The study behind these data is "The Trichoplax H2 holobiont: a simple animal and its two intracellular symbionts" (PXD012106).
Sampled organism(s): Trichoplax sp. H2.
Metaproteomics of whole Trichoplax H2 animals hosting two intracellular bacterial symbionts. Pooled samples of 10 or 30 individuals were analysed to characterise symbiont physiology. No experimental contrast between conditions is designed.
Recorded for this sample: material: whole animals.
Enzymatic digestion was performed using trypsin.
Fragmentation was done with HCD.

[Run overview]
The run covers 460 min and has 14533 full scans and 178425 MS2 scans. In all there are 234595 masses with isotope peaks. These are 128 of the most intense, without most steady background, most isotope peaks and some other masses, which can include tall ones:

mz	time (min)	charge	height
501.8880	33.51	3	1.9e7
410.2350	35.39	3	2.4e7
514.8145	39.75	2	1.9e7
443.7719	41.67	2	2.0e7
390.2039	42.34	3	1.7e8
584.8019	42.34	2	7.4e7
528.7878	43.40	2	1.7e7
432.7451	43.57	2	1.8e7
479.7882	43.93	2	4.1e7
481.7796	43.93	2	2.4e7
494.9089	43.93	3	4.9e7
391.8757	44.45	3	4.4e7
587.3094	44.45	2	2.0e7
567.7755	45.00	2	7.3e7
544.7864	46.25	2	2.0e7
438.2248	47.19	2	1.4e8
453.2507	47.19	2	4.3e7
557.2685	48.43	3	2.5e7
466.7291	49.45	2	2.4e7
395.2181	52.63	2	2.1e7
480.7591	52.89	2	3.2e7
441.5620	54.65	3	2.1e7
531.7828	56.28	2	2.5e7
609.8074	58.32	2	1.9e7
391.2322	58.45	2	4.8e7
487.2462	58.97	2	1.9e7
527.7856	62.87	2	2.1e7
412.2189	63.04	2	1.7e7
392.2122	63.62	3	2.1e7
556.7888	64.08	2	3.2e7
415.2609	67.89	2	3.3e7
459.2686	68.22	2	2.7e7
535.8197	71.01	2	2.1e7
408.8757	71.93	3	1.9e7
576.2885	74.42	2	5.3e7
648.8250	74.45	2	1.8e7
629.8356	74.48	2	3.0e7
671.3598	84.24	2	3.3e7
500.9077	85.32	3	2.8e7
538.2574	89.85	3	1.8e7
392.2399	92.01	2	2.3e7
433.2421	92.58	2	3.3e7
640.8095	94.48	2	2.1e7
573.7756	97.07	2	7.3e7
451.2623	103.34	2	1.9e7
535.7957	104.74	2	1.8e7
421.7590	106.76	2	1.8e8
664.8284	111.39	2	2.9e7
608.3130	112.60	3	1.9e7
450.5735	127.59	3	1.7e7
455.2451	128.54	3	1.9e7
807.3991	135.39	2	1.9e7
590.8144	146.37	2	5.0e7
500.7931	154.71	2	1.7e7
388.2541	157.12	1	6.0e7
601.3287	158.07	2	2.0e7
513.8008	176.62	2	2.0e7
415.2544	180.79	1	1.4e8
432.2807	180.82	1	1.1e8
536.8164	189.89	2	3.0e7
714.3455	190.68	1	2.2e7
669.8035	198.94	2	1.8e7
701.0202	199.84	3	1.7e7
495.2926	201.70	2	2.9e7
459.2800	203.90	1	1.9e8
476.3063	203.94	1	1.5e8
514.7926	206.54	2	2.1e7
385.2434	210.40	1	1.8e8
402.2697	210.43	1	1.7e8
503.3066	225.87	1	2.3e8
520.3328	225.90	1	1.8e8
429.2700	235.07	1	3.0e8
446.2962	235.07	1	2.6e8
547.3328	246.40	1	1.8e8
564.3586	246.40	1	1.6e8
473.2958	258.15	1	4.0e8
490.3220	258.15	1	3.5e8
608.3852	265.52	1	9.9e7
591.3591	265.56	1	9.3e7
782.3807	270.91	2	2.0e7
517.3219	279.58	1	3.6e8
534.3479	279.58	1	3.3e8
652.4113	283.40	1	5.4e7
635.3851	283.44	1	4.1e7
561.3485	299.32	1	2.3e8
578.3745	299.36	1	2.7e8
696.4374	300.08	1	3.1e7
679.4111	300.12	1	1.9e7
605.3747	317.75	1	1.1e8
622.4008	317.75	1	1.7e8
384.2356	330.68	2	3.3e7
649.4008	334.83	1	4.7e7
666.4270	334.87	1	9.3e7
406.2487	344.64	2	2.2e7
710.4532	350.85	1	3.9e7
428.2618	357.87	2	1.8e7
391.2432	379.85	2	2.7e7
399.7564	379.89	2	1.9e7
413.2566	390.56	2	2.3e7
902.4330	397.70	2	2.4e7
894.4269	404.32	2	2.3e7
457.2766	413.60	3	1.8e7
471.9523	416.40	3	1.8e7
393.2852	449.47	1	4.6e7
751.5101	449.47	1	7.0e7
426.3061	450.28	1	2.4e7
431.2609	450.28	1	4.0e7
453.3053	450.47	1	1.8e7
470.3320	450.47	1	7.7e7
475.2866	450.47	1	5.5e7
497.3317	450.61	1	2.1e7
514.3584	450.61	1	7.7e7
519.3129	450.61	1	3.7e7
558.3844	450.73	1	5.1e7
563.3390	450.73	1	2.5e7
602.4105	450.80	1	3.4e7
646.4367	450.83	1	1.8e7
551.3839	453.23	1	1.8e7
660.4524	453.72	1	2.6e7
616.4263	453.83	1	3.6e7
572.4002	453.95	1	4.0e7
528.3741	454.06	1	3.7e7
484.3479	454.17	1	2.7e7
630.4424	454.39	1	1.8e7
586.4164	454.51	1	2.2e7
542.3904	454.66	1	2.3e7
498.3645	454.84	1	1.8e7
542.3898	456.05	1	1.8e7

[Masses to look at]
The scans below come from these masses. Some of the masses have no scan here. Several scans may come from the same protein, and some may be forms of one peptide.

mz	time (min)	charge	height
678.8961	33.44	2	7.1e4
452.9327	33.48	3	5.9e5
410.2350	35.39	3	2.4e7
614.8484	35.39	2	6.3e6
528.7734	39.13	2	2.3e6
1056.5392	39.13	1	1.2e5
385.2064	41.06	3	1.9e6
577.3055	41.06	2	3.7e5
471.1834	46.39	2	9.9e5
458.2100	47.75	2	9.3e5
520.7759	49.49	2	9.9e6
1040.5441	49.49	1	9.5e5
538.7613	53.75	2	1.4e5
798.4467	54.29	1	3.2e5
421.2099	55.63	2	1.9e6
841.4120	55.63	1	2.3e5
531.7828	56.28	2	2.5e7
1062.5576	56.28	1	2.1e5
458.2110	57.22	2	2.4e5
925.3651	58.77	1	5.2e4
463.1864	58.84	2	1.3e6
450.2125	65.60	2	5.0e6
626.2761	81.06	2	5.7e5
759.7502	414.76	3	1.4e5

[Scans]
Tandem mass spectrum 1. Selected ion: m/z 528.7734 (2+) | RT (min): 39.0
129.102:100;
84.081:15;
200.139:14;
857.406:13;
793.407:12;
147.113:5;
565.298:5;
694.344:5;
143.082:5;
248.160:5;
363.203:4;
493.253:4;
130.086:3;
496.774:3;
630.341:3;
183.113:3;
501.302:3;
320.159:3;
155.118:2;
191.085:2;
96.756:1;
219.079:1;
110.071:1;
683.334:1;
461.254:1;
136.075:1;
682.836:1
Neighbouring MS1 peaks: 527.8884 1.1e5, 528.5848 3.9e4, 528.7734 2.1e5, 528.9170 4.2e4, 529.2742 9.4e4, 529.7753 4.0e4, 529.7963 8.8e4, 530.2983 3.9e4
Ions assigned: 84.081 = immonium K-NH3 | 129.102 = y(1)-H2O | 130.086 = y(1)-NH3 | 136.075 = immonium Y | 147.113 = y(1) | 183.113 = b(2)-NH3 | 200.139 = b(2) | 248.160 = y(2) | 363.203 = b(3) | 461.254 = y(8)-CH4SO^2+ | 493.253 = y(8)^2+ | 496.774 = precursor-CH4SO^2+ | 501.302 = y(5)-CH4SO | 565.298 = y(5) | 630.341 = y(6)-CH4SO | 694.344 = y(6) | 793.407 = y(7)-CH4SO | 857.406 = y(7)
Top candidate: AKYEAM(ox)VTK (confidence 99%)

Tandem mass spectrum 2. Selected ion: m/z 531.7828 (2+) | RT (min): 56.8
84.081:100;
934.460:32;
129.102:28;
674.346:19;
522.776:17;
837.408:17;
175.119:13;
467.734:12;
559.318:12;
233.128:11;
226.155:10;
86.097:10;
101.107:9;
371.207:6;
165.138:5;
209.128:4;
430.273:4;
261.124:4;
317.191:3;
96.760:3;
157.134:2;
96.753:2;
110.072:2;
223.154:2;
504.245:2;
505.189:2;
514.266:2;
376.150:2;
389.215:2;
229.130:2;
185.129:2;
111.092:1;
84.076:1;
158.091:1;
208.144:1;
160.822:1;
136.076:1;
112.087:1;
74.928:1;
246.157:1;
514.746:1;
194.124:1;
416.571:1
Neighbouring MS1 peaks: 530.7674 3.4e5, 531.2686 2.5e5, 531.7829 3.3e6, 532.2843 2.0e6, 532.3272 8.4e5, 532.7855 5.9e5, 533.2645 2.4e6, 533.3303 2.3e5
Ions assigned: 84.081 = immonium K-NH3 | 86.097 = immonium L/I | 101.107 = a(1) | 112.087 = immonium R-NH3 | 136.076 = immonium Y | 157.134 = internal LA-CO | 158.091 = y(1)-NH3 | 175.119 = y(1) | 185.129 = internal LA | 208.144 = b(2)-H2O | 209.128 = b(2)-NH3 | 226.155 = b(2) | 229.130 = y(2)-NH3 | 233.128 = internal PY-CO | 246.157 = y(2) | 261.124 = internal PY | 317.191 = y(3) | 371.207 = b(3)-H2O | 376.150 = internal PYD | 389.215 = b(3) | 430.273 = y(4) | 467.734 = y(8)^2+ | 504.245 = b(4) | 505.189 = internal PYDE | 522.776 = precursor-H2O^2+ | 559.318 = y(5) | 674.346 = y(6) | 837.408 = y(7) | 934.460 = y(8)
Top candidate: KPYDELAAR (confidence 99%)

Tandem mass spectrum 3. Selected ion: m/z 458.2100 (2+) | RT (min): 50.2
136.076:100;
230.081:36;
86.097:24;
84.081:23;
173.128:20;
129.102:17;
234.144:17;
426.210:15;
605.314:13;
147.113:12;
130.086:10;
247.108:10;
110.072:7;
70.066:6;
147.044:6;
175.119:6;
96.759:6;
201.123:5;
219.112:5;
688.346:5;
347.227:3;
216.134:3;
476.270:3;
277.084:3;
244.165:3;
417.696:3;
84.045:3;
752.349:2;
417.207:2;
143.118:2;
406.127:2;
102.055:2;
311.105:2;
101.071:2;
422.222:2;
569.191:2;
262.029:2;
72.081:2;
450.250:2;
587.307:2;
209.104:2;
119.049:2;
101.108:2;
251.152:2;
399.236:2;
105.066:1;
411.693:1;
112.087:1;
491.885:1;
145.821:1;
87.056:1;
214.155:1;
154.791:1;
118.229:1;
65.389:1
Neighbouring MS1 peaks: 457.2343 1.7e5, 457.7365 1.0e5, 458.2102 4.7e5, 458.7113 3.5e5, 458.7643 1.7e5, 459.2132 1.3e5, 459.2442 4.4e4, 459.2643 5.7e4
Ions assigned: 84.045 = immonium E-H2O | 84.081 = immonium K-NH3 | 86.097 = immonium L/I | 101.108 = immonium K | 102.055 = immonium E | 129.102 = y(1)-H2O | 130.086 = y(1)-NH3 | 136.076 = immonium Y | 147.113 = y(1) | 173.128 = internal IS-CO | 201.123 = internal IS | 216.134 = y(2)-H2O | 234.144 = y(2) | 247.108 = b(2)-CH4SO | 277.084 = internal M(ox)E | 311.105 = b(2) | 347.227 = y(3) | 406.127 = internal M(ox)EE | 426.210 = precursor-CH4SO^2+ | 476.270 = y(4) | 569.191 = b(4) | 587.307 = y(5)-H2O | 605.314 = y(5) | 688.346 = y(6)-CH4SO | 752.349 = y(6)
Top candidate: YM(ox)EEISK (confidence 99%)

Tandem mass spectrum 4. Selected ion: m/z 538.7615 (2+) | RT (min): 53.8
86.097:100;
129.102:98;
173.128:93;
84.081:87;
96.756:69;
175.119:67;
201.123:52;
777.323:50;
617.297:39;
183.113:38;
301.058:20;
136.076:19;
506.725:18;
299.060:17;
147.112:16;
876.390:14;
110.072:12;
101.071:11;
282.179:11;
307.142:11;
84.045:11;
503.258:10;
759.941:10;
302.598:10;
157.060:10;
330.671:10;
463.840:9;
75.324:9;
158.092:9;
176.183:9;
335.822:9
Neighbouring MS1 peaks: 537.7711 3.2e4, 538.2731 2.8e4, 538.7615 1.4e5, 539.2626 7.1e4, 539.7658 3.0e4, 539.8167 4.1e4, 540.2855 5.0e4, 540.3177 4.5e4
Ions assigned: 158.092 = y(1)-NH3 | 173.128 = a(2) | 175.119 = y(1) | 183.113 = b(2)-H2O | 201.123 = b(2) | 282.179 = b(3)-H2O | 503.258 = y(4) | 617.297 = y(5) | 777.323 = y(6) | 876.390 = y(7)
Top candidate: VTVC(cam)NVNDR (confidence 99%)

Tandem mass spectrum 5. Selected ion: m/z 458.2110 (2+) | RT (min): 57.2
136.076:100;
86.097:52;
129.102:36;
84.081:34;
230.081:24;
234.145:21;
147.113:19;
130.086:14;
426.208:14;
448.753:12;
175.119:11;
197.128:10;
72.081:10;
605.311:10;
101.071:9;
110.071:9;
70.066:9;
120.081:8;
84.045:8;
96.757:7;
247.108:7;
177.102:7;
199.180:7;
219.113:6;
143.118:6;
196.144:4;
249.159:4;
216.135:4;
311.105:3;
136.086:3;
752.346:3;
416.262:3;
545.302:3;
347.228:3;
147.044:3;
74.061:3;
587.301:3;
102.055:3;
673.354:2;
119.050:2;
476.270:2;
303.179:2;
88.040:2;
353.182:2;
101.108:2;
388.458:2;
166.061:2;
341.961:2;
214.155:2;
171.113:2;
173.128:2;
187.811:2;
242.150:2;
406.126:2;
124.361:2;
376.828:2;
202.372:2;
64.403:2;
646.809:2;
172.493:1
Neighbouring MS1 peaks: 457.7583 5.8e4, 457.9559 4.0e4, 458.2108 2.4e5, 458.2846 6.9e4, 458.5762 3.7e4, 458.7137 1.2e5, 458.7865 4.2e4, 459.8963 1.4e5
The same precursor as scan 3, but 7 min later. The peaks in common include that scan's b(2), y(1), y(2), y(3), y(4), y(5) and y(6).
Ions assigned: 84.045 = immonium E-H2O | 84.081 = immonium K-NH3 | 86.097 = immonium L/I | 101.108 = immonium K | 102.055 = immonium E | 129.102 = y(1)-H2O | 130.086 = y(1)-NH3 | 136.076 = immonium Y | 147.113 = y(1) | 216.135 = y(2)-H2O | 234.145 = y(2) | 247.108 = b(2)-CH4SO | 311.105 = b(2) | 347.228 = y(3) | 406.126 = internal M(ox)EE | 426.208 = precursor-CH4SO^2+ | 476.270 = y(4) | 587.301 = y(5)-H2O | 605.311 = y(5) | 752.346 = y(6)
Top candidate: YM(ox)EEISK (confidence 99%)

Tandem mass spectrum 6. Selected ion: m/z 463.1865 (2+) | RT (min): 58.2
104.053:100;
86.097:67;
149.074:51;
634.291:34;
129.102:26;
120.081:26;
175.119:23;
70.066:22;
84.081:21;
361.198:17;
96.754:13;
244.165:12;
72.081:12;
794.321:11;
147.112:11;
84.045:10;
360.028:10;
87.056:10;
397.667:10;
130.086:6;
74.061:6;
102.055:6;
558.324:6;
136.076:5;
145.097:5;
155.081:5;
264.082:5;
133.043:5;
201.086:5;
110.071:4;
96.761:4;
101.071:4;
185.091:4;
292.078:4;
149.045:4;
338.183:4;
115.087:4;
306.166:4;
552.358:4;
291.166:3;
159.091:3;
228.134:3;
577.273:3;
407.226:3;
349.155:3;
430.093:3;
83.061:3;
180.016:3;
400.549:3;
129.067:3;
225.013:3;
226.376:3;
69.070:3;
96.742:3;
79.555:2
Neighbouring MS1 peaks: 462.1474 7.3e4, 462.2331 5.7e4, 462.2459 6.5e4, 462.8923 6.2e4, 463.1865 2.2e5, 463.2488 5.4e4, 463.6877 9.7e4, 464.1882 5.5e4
Ions assigned: 84.045 = immonium E-H2O | 102.055 = immonium E | 104.053 = immonium M | 133.043 = immonium C(cam) | 159.091 = immonium W | 175.119 = y(1) | 264.082 = a(2) | 292.078 = b(2) | 361.198 = y(2) | 397.667 = y(6)^2+ | 577.273 = y(4) | 634.291 = y(5) | 794.321 = y(6)
Top candidate: MC(cam)GSEWR (confidence 95%)

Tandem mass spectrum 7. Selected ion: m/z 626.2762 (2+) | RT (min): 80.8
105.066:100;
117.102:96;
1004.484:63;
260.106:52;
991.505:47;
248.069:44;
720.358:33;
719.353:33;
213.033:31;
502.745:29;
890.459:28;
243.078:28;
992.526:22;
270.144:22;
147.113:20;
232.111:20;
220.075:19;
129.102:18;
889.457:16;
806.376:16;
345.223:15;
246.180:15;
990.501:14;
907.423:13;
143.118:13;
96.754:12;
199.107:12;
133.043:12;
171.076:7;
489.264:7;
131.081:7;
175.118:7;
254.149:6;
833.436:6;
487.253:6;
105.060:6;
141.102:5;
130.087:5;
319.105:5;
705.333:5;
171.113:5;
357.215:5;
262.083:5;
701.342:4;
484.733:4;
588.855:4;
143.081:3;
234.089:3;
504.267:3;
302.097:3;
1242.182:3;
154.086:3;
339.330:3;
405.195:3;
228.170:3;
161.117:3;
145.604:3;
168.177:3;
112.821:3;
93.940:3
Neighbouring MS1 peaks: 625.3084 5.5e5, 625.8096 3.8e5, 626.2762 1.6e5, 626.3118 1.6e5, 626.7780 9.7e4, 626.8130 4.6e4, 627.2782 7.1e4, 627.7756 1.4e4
Ions assigned: 133.043 = immonium C(cam) | 175.118 = y(1) | 220.075 = a(2) | 248.069 = b(2) | 345.223 = y(3) | 502.745 = y(9)^2+ | 705.333 = y(6) | 806.376 = y(7) | 907.423 = y(8) | 1004.484 = y(9)
Top candidate: SC(cam)PTTNMDGIR (confidence 99%)
Probable co-eluting peptide: VC(cam)TGITENEVK, 2+, precursor 625.31. Ions: 147.113 = y(1) | 246.180 = y(2) | 260.106 = b(2) | 489.264 = y(4) | 719.353 = y(6) | 889.457 = y(8) | 990.501 = y(9)

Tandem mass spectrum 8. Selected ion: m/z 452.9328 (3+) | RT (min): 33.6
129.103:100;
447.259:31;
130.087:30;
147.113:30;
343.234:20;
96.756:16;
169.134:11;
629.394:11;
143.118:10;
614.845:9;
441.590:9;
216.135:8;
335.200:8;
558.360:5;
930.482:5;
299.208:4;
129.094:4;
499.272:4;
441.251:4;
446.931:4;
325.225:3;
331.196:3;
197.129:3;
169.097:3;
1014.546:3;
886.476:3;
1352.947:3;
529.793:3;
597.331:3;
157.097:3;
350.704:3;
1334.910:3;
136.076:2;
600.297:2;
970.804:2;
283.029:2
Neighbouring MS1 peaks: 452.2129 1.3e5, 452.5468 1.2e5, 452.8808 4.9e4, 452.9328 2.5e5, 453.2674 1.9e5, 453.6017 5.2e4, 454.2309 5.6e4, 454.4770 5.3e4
Ions assigned: 129.103 = y(1)-H2O | 130.087 = y(1)-NH3 | 147.113 = y(1) | 169.097 = b(2)-NH3 | 169.134 = internal PV-CO | 197.129 = internal PV | 216.135 = internal SK | 299.208 = b(3) | 325.225 = y(3)-H2O | 343.234 = y(3) | 446.931 = precursor-H2O^3+ | 447.259 = precursor-NH3^3+ | 499.272 = b(10)-NH3^2+ | 529.793 = y(10)^2+ | 558.360 = y(5) | 597.331 = b(12)-NH3^2+ | 614.845 = y(12)^2+ | 629.394 = y(6) | 886.476 = b(9) | 930.482 = y(9) | 1014.546 = b(10)
Top candidate: KGIKDGEASKPVK (confidence 99%)

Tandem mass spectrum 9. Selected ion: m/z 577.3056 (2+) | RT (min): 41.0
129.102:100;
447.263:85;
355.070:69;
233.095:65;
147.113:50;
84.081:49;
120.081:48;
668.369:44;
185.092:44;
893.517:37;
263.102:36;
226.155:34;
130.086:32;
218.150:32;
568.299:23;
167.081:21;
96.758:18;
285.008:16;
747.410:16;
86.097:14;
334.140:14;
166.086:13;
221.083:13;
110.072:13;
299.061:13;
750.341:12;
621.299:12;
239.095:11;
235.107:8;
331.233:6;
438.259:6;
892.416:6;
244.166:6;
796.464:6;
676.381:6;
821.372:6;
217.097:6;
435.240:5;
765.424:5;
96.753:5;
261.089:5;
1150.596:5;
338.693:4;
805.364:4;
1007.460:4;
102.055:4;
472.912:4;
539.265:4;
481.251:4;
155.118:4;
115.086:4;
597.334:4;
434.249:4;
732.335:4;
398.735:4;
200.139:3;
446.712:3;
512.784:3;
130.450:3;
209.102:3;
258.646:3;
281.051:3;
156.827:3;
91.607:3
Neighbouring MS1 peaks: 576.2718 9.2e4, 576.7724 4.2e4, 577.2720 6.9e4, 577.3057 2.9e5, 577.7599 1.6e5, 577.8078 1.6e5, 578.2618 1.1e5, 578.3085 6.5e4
Ions assigned: 84.081 = immonium K-NH3 | 86.097 = immonium L/I | 102.055 = a(1) | 110.072 = immonium H | 129.102 = y(1)-H2O | 130.086 = y(1)-NH3 | 147.113 = y(1) | 200.139 = y(2)-H2O | 209.102 = internal AH | 218.150 = y(2) | 226.155 = internal PK | 233.095 = a(2) | 261.089 = b(2) | 331.233 = y(3) | 398.735 = y(7)^2+ | 434.249 = internal PKAH | 438.259 = y(8)-H2O^2+ | 447.263 = y(8)^2+ | 512.784 = y(9)^2+ | 539.265 = b(5)-H2O | 568.299 = precursor-H2O^2+ | 597.334 = y(5) | 668.369 = y(6) | 676.381 = internal PKAHEI | 796.464 = y(7) | 805.364 = b(7)-H2O | 893.517 = y(8)
Top candidate: EMPKAHEIAK (confidence 99%)

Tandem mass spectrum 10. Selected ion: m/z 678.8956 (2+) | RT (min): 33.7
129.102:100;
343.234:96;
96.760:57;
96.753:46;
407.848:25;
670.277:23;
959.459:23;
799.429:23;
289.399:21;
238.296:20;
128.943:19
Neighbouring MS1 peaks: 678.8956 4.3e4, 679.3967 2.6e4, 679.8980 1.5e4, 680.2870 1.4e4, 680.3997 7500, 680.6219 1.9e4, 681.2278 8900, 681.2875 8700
Ions assigned: 129.102 = y(1)-H2O | 343.234 = y(3) | 799.429 = b(8)
Top candidate: KGIKDGEASKPVK (confidence 60%)

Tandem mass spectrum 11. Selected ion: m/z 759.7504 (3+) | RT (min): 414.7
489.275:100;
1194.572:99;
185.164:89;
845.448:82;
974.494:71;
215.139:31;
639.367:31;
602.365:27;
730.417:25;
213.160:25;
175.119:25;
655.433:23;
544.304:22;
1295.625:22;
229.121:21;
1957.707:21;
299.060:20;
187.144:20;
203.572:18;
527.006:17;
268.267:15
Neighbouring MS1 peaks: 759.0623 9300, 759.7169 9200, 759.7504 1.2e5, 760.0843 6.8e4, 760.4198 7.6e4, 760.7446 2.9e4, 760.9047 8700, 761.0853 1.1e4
Ions assigned: 175.119 = y(1) | 185.164 = a(2) | 187.144 = internal LT-CO | 213.160 = b(2) | 215.139 = internal LT | 489.275 = y(4) | 602.365 = y(5) | 730.417 = y(6) | 845.448 = y(7) | 974.494 = y(8) | 1194.572 = y(10) | 1295.625 = y(11)
Top candidate: LVDLTTLILTGYEDQLNSLR (confidence 90%)

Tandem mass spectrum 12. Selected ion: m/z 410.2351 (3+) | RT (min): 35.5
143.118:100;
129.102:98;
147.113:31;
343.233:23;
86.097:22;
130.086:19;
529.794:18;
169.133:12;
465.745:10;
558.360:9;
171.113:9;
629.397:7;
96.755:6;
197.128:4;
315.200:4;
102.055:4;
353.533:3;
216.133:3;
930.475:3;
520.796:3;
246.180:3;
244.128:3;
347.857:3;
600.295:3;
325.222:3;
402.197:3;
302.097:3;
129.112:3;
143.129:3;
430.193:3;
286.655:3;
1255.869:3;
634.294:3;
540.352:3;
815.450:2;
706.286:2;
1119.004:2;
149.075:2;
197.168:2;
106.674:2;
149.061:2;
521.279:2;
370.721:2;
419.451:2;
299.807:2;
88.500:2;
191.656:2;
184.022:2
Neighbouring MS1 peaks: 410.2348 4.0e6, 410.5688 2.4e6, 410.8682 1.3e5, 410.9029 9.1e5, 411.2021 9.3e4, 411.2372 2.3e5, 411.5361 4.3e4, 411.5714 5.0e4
Relative to scan 8, this peptide measures about 128.09 Da lighter. Shared peaks include scan 8's y(1), y(3), y(5), y(6), y(9) and y(10)^2+. Shifted by that mass: that scan's b(3) to 171.113 (b(2) here).
Ions assigned: 86.097 = immonium L/I | 102.055 = immonium E | 129.102 = y(1)-H2O | 130.086 = y(1)-NH3 | 143.118 = a(2) | 147.113 = y(1) | 169.133 = internal PV-CO | 171.113 = b(2) | 197.128 = internal PV | 216.133 = internal SK | 244.128 = internal KD | 246.180 = y(2) | 302.097 = internal DGE | 315.200 = y(6)^2+ | 325.222 = y(3)-H2O | 343.233 = y(3) | 353.533 = y(10)^3+ | 370.721 = y(7)-H2O^2+ | 430.193 = internal KDGE | 465.745 = y(9)^2+ | 520.796 = y(10)-H2O^2+ | 521.279 = y(10)-NH3^2+ | 529.794 = y(10)^2+ | 540.352 = y(5)-H2O | 558.360 = y(5) | 600.295 = b(6) | 629.397 = y(6) | 815.450 = y(8) | 930.475 = y(9)
Top candidate: GIKDGEASKPVK (confidence 99%)

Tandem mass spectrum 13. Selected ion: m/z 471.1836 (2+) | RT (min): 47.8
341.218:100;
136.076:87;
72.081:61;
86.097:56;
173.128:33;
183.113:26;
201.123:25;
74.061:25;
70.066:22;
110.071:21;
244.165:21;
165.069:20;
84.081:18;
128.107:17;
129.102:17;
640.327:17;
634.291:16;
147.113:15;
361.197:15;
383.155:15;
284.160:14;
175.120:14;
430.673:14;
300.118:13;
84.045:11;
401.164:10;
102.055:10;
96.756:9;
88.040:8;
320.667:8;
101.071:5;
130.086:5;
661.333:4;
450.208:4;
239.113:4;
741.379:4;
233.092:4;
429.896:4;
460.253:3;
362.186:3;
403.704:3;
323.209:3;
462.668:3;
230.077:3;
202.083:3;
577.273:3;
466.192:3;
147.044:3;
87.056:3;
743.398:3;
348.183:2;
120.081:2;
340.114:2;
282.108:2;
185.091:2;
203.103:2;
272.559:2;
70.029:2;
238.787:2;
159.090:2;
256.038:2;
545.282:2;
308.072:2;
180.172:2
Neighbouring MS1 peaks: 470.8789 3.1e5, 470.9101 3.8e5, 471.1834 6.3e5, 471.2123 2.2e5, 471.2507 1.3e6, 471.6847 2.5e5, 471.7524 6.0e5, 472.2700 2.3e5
Against scan 6, this peptide measures about 15.99 Da heavier. Shared peaks include that scan's y(1), y(2), y(4) and y(5). Moved by the same mass: scan 6's b(2) to 308.072.
Ions assigned: 84.045 = immonium E-H2O | 102.055 = immonium E | 159.090 = immonium W | 175.120 = y(1) | 308.072 = b(2) | 361.197 = y(2) | 462.668 = precursor-NH3^2+ | 577.273 = y(4) | 634.291 = y(5)
Top candidate: M(ox)C(cam)GSEWR (confidence 90%)

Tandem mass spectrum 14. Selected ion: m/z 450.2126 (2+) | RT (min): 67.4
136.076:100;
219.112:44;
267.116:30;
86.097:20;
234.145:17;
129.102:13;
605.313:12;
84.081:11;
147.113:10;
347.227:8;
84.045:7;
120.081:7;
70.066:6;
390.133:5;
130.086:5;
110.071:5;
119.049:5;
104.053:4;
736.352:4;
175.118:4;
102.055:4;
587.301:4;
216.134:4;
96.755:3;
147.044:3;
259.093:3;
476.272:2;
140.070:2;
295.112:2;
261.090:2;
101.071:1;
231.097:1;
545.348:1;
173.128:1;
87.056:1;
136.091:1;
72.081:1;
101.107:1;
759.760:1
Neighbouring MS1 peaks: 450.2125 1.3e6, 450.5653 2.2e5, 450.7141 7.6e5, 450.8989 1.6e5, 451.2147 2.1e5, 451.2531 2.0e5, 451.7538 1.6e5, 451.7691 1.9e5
Compared with scan 3, this peptide measures about 15.99 Da lighter. Recurring here: that scan's y(1), y(2), y(3), y(4) and y(5). Moved by the same mass: scan 3's b(2) to 295.112, y(6) to 736.352.
Ions assigned: 84.045 = immonium E-H2O | 84.081 = immonium K-NH3 | 86.097 = immonium L/I | 101.107 = immonium K | 102.055 = immonium E | 104.053 = immonium M | 129.102 = y(1)-H2O | 130.086 = y(1)-NH3 | 136.076 = immonium Y | 147.113 = y(1) | 216.134 = y(2)-H2O | 231.097 = internal EE-CO | 234.145 = y(2) | 259.093 = internal EE | 261.090 = internal ME | 267.116 = a(2) | 295.112 = b(2) | 347.227 = y(3) | 390.133 = internal MEE | 476.272 = y(4) | 587.301 = y(5)-H2O | 605.313 = y(5) | 736.352 = y(6)
Top candidate: YMEEISK (confidence 99%)

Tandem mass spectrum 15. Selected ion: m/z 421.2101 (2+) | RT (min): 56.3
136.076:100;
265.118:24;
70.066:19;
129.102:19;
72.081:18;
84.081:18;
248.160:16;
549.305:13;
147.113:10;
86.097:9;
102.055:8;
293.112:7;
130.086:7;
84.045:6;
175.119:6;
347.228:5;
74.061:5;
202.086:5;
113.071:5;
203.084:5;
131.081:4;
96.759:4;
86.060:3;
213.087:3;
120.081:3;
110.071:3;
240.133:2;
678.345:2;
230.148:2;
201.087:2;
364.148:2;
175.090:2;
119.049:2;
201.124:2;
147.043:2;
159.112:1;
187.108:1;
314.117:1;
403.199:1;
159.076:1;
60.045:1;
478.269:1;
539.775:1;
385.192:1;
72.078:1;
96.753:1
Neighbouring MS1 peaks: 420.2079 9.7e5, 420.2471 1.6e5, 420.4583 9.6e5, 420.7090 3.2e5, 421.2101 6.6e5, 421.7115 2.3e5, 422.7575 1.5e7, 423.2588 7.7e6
Ions assigned: 72.081 = immonium V | 74.061 = immonium T | 84.045 = immonium E-H2O | 84.081 = immonium K-NH3 | 102.055 = immonium E | 129.102 = y(1)-H2O | 130.086 = y(1)-NH3 | 136.076 = immonium Y | 147.113 = y(1) | 175.090 = internal AM-CO | 201.087 = internal EA | 201.124 = internal VT | 203.084 = internal AM | 230.148 = y(2)-H2O | 248.160 = y(2) | 265.118 = a(2) | 293.112 = b(2) | 347.228 = y(3) | 364.148 = b(3) | 403.199 = internal AMVT | 478.269 = y(4) | 549.305 = y(5) | 678.345 = y(6)
Top candidate: YEAMVTK (confidence 99%)

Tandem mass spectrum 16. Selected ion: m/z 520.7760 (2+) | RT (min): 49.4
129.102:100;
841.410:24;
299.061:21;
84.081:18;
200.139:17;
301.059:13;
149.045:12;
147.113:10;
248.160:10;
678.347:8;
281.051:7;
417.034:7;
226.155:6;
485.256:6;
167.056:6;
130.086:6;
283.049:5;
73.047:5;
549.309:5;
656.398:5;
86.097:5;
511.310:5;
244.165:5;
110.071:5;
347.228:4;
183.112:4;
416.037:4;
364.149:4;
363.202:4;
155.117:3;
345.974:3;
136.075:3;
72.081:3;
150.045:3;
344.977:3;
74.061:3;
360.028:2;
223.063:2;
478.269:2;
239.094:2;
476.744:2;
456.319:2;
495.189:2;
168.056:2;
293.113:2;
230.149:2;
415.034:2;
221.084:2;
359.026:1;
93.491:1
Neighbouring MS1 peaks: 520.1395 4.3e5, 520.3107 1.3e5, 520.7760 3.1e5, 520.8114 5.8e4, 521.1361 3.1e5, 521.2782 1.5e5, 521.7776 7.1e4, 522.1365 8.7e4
Relative to scan 1, this peptide measures about 15.99 Da lighter. Recurring here: that scan's b(2), b(3), y(1) and y(2). Moved by the same mass, divided by the ion's charge: that scan's y(5) to 549.309, y(6) to 678.347, y(7) to 841.410, y(8)^2+ to 485.256.
Ions assigned: 72.081 = immonium V | 74.061 = immonium T | 84.081 = immonium K-NH3 | 129.102 = y(1)-H2O | 130.086 = y(1)-NH3 | 136.075 = immonium Y | 147.113 = y(1) | 183.112 = b(2)-NH3 | 200.139 = b(2) | 230.149 = y(2)-H2O | 248.160 = y(2) | 347.228 = y(3) | 363.202 = b(3) | 364.149 = internal YEA | 476.744 = y(8)-NH3^2+ | 478.269 = y(4) | 485.256 = y(8)^2+ | 495.189 = internal YEAM | 549.309 = y(5) | 678.347 = y(6) | 841.410 = y(7)
Top candidate: AKYEAMVTK (confidence 99%)

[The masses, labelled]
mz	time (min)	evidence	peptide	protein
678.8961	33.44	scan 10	KGIKDGEASKPVK (uncertain)	HMG box domain-containing protein (B3RY09), if the peptide is right
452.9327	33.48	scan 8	KGIKDGEASKPVK	HMG box domain-containing protein (B3RY09)
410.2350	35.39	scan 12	GIKDGEASKPVK	HMG box domain-containing protein (B3RY09)
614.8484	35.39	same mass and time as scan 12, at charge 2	GIKDGEASKPVK	HMG box domain-containing protein (B3RY09)
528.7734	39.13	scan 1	AKYEAM(ox)VTK	HMG box domain-containing protein (B3RY09)
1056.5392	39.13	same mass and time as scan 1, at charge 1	AKYEAM(ox)VTK	HMG box domain-containing protein (B3RY09)
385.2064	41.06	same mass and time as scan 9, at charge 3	EMPKAHEIAK	HMG box domain-containing protein (B3RY09)
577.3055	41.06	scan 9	EMPKAHEIAK	HMG box domain-containing protein (B3RY09)
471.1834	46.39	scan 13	M(ox)C(cam)GSEWR	HMG box domain-containing protein (B3RY09)
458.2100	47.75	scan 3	YM(ox)EEISK	HMG box domain-containing protein (B3RY09)
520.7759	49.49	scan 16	AKYEAMVTK	HMG box domain-containing protein (B3RY09)
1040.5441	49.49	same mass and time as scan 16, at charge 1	AKYEAMVTK	HMG box domain-containing protein (B3RY09)
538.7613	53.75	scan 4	VTVC(cam)NVNDR	Nucleoporin Nup133/Nup155-like C-terminal domain-containing protein (B3RK73)
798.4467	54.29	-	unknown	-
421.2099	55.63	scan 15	YEAMVTK	HMG box domain-containing protein (B3RY09)
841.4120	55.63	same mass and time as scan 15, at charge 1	YEAMVTK	HMG box domain-containing protein (B3RY09)
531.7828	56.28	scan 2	KPYDELAAR	HMG box domain-containing protein (B3RY09)
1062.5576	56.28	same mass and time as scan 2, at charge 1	KPYDELAAR	HMG box domain-containing protein (B3RY09)
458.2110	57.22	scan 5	YM(ox)EEISK	HMG box domain-containing protein (B3RY09)
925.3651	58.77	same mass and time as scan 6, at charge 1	MC(cam)GSEWR	HMG box domain-containing protein (B3RY09)
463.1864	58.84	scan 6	MC(cam)GSEWR	HMG box domain-containing protein (B3RY09)
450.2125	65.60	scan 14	YMEEISK	HMG box domain-containing protein (B3RY09)
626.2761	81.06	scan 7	SC(cam)PTTNMDGIR	Choline transporter-like protein (B3RP91)
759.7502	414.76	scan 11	LVDLTTLILTGYEDQLNSLR	Nucleoporin Nup133/Nup155-like C-terminal domain-containing protein (B3RK73)

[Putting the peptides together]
- Scans 1, 2, 3, 5, 6, 8, 9, 12, 13, 14, 15 and 16: 8 peptides of HMG box domain-containing protein (TRIADDRAFT_56397, B3RY09, Trichoplax adhaerens). These scans cover residues 86-102, 110-118, 123-129, 185-193 and 209-221 of its 253 residues. Scan 10 may belong here too.
- Scans 4 and 11: 2 peptides of Nucleoporin Nup133/Nup155-like C-terminal domain-containing protein (TRIADDRAFT_52740, B3RK73, Trichoplax adhaerens). These scans cover residues 525-533 and 690-709 of its 958 residues.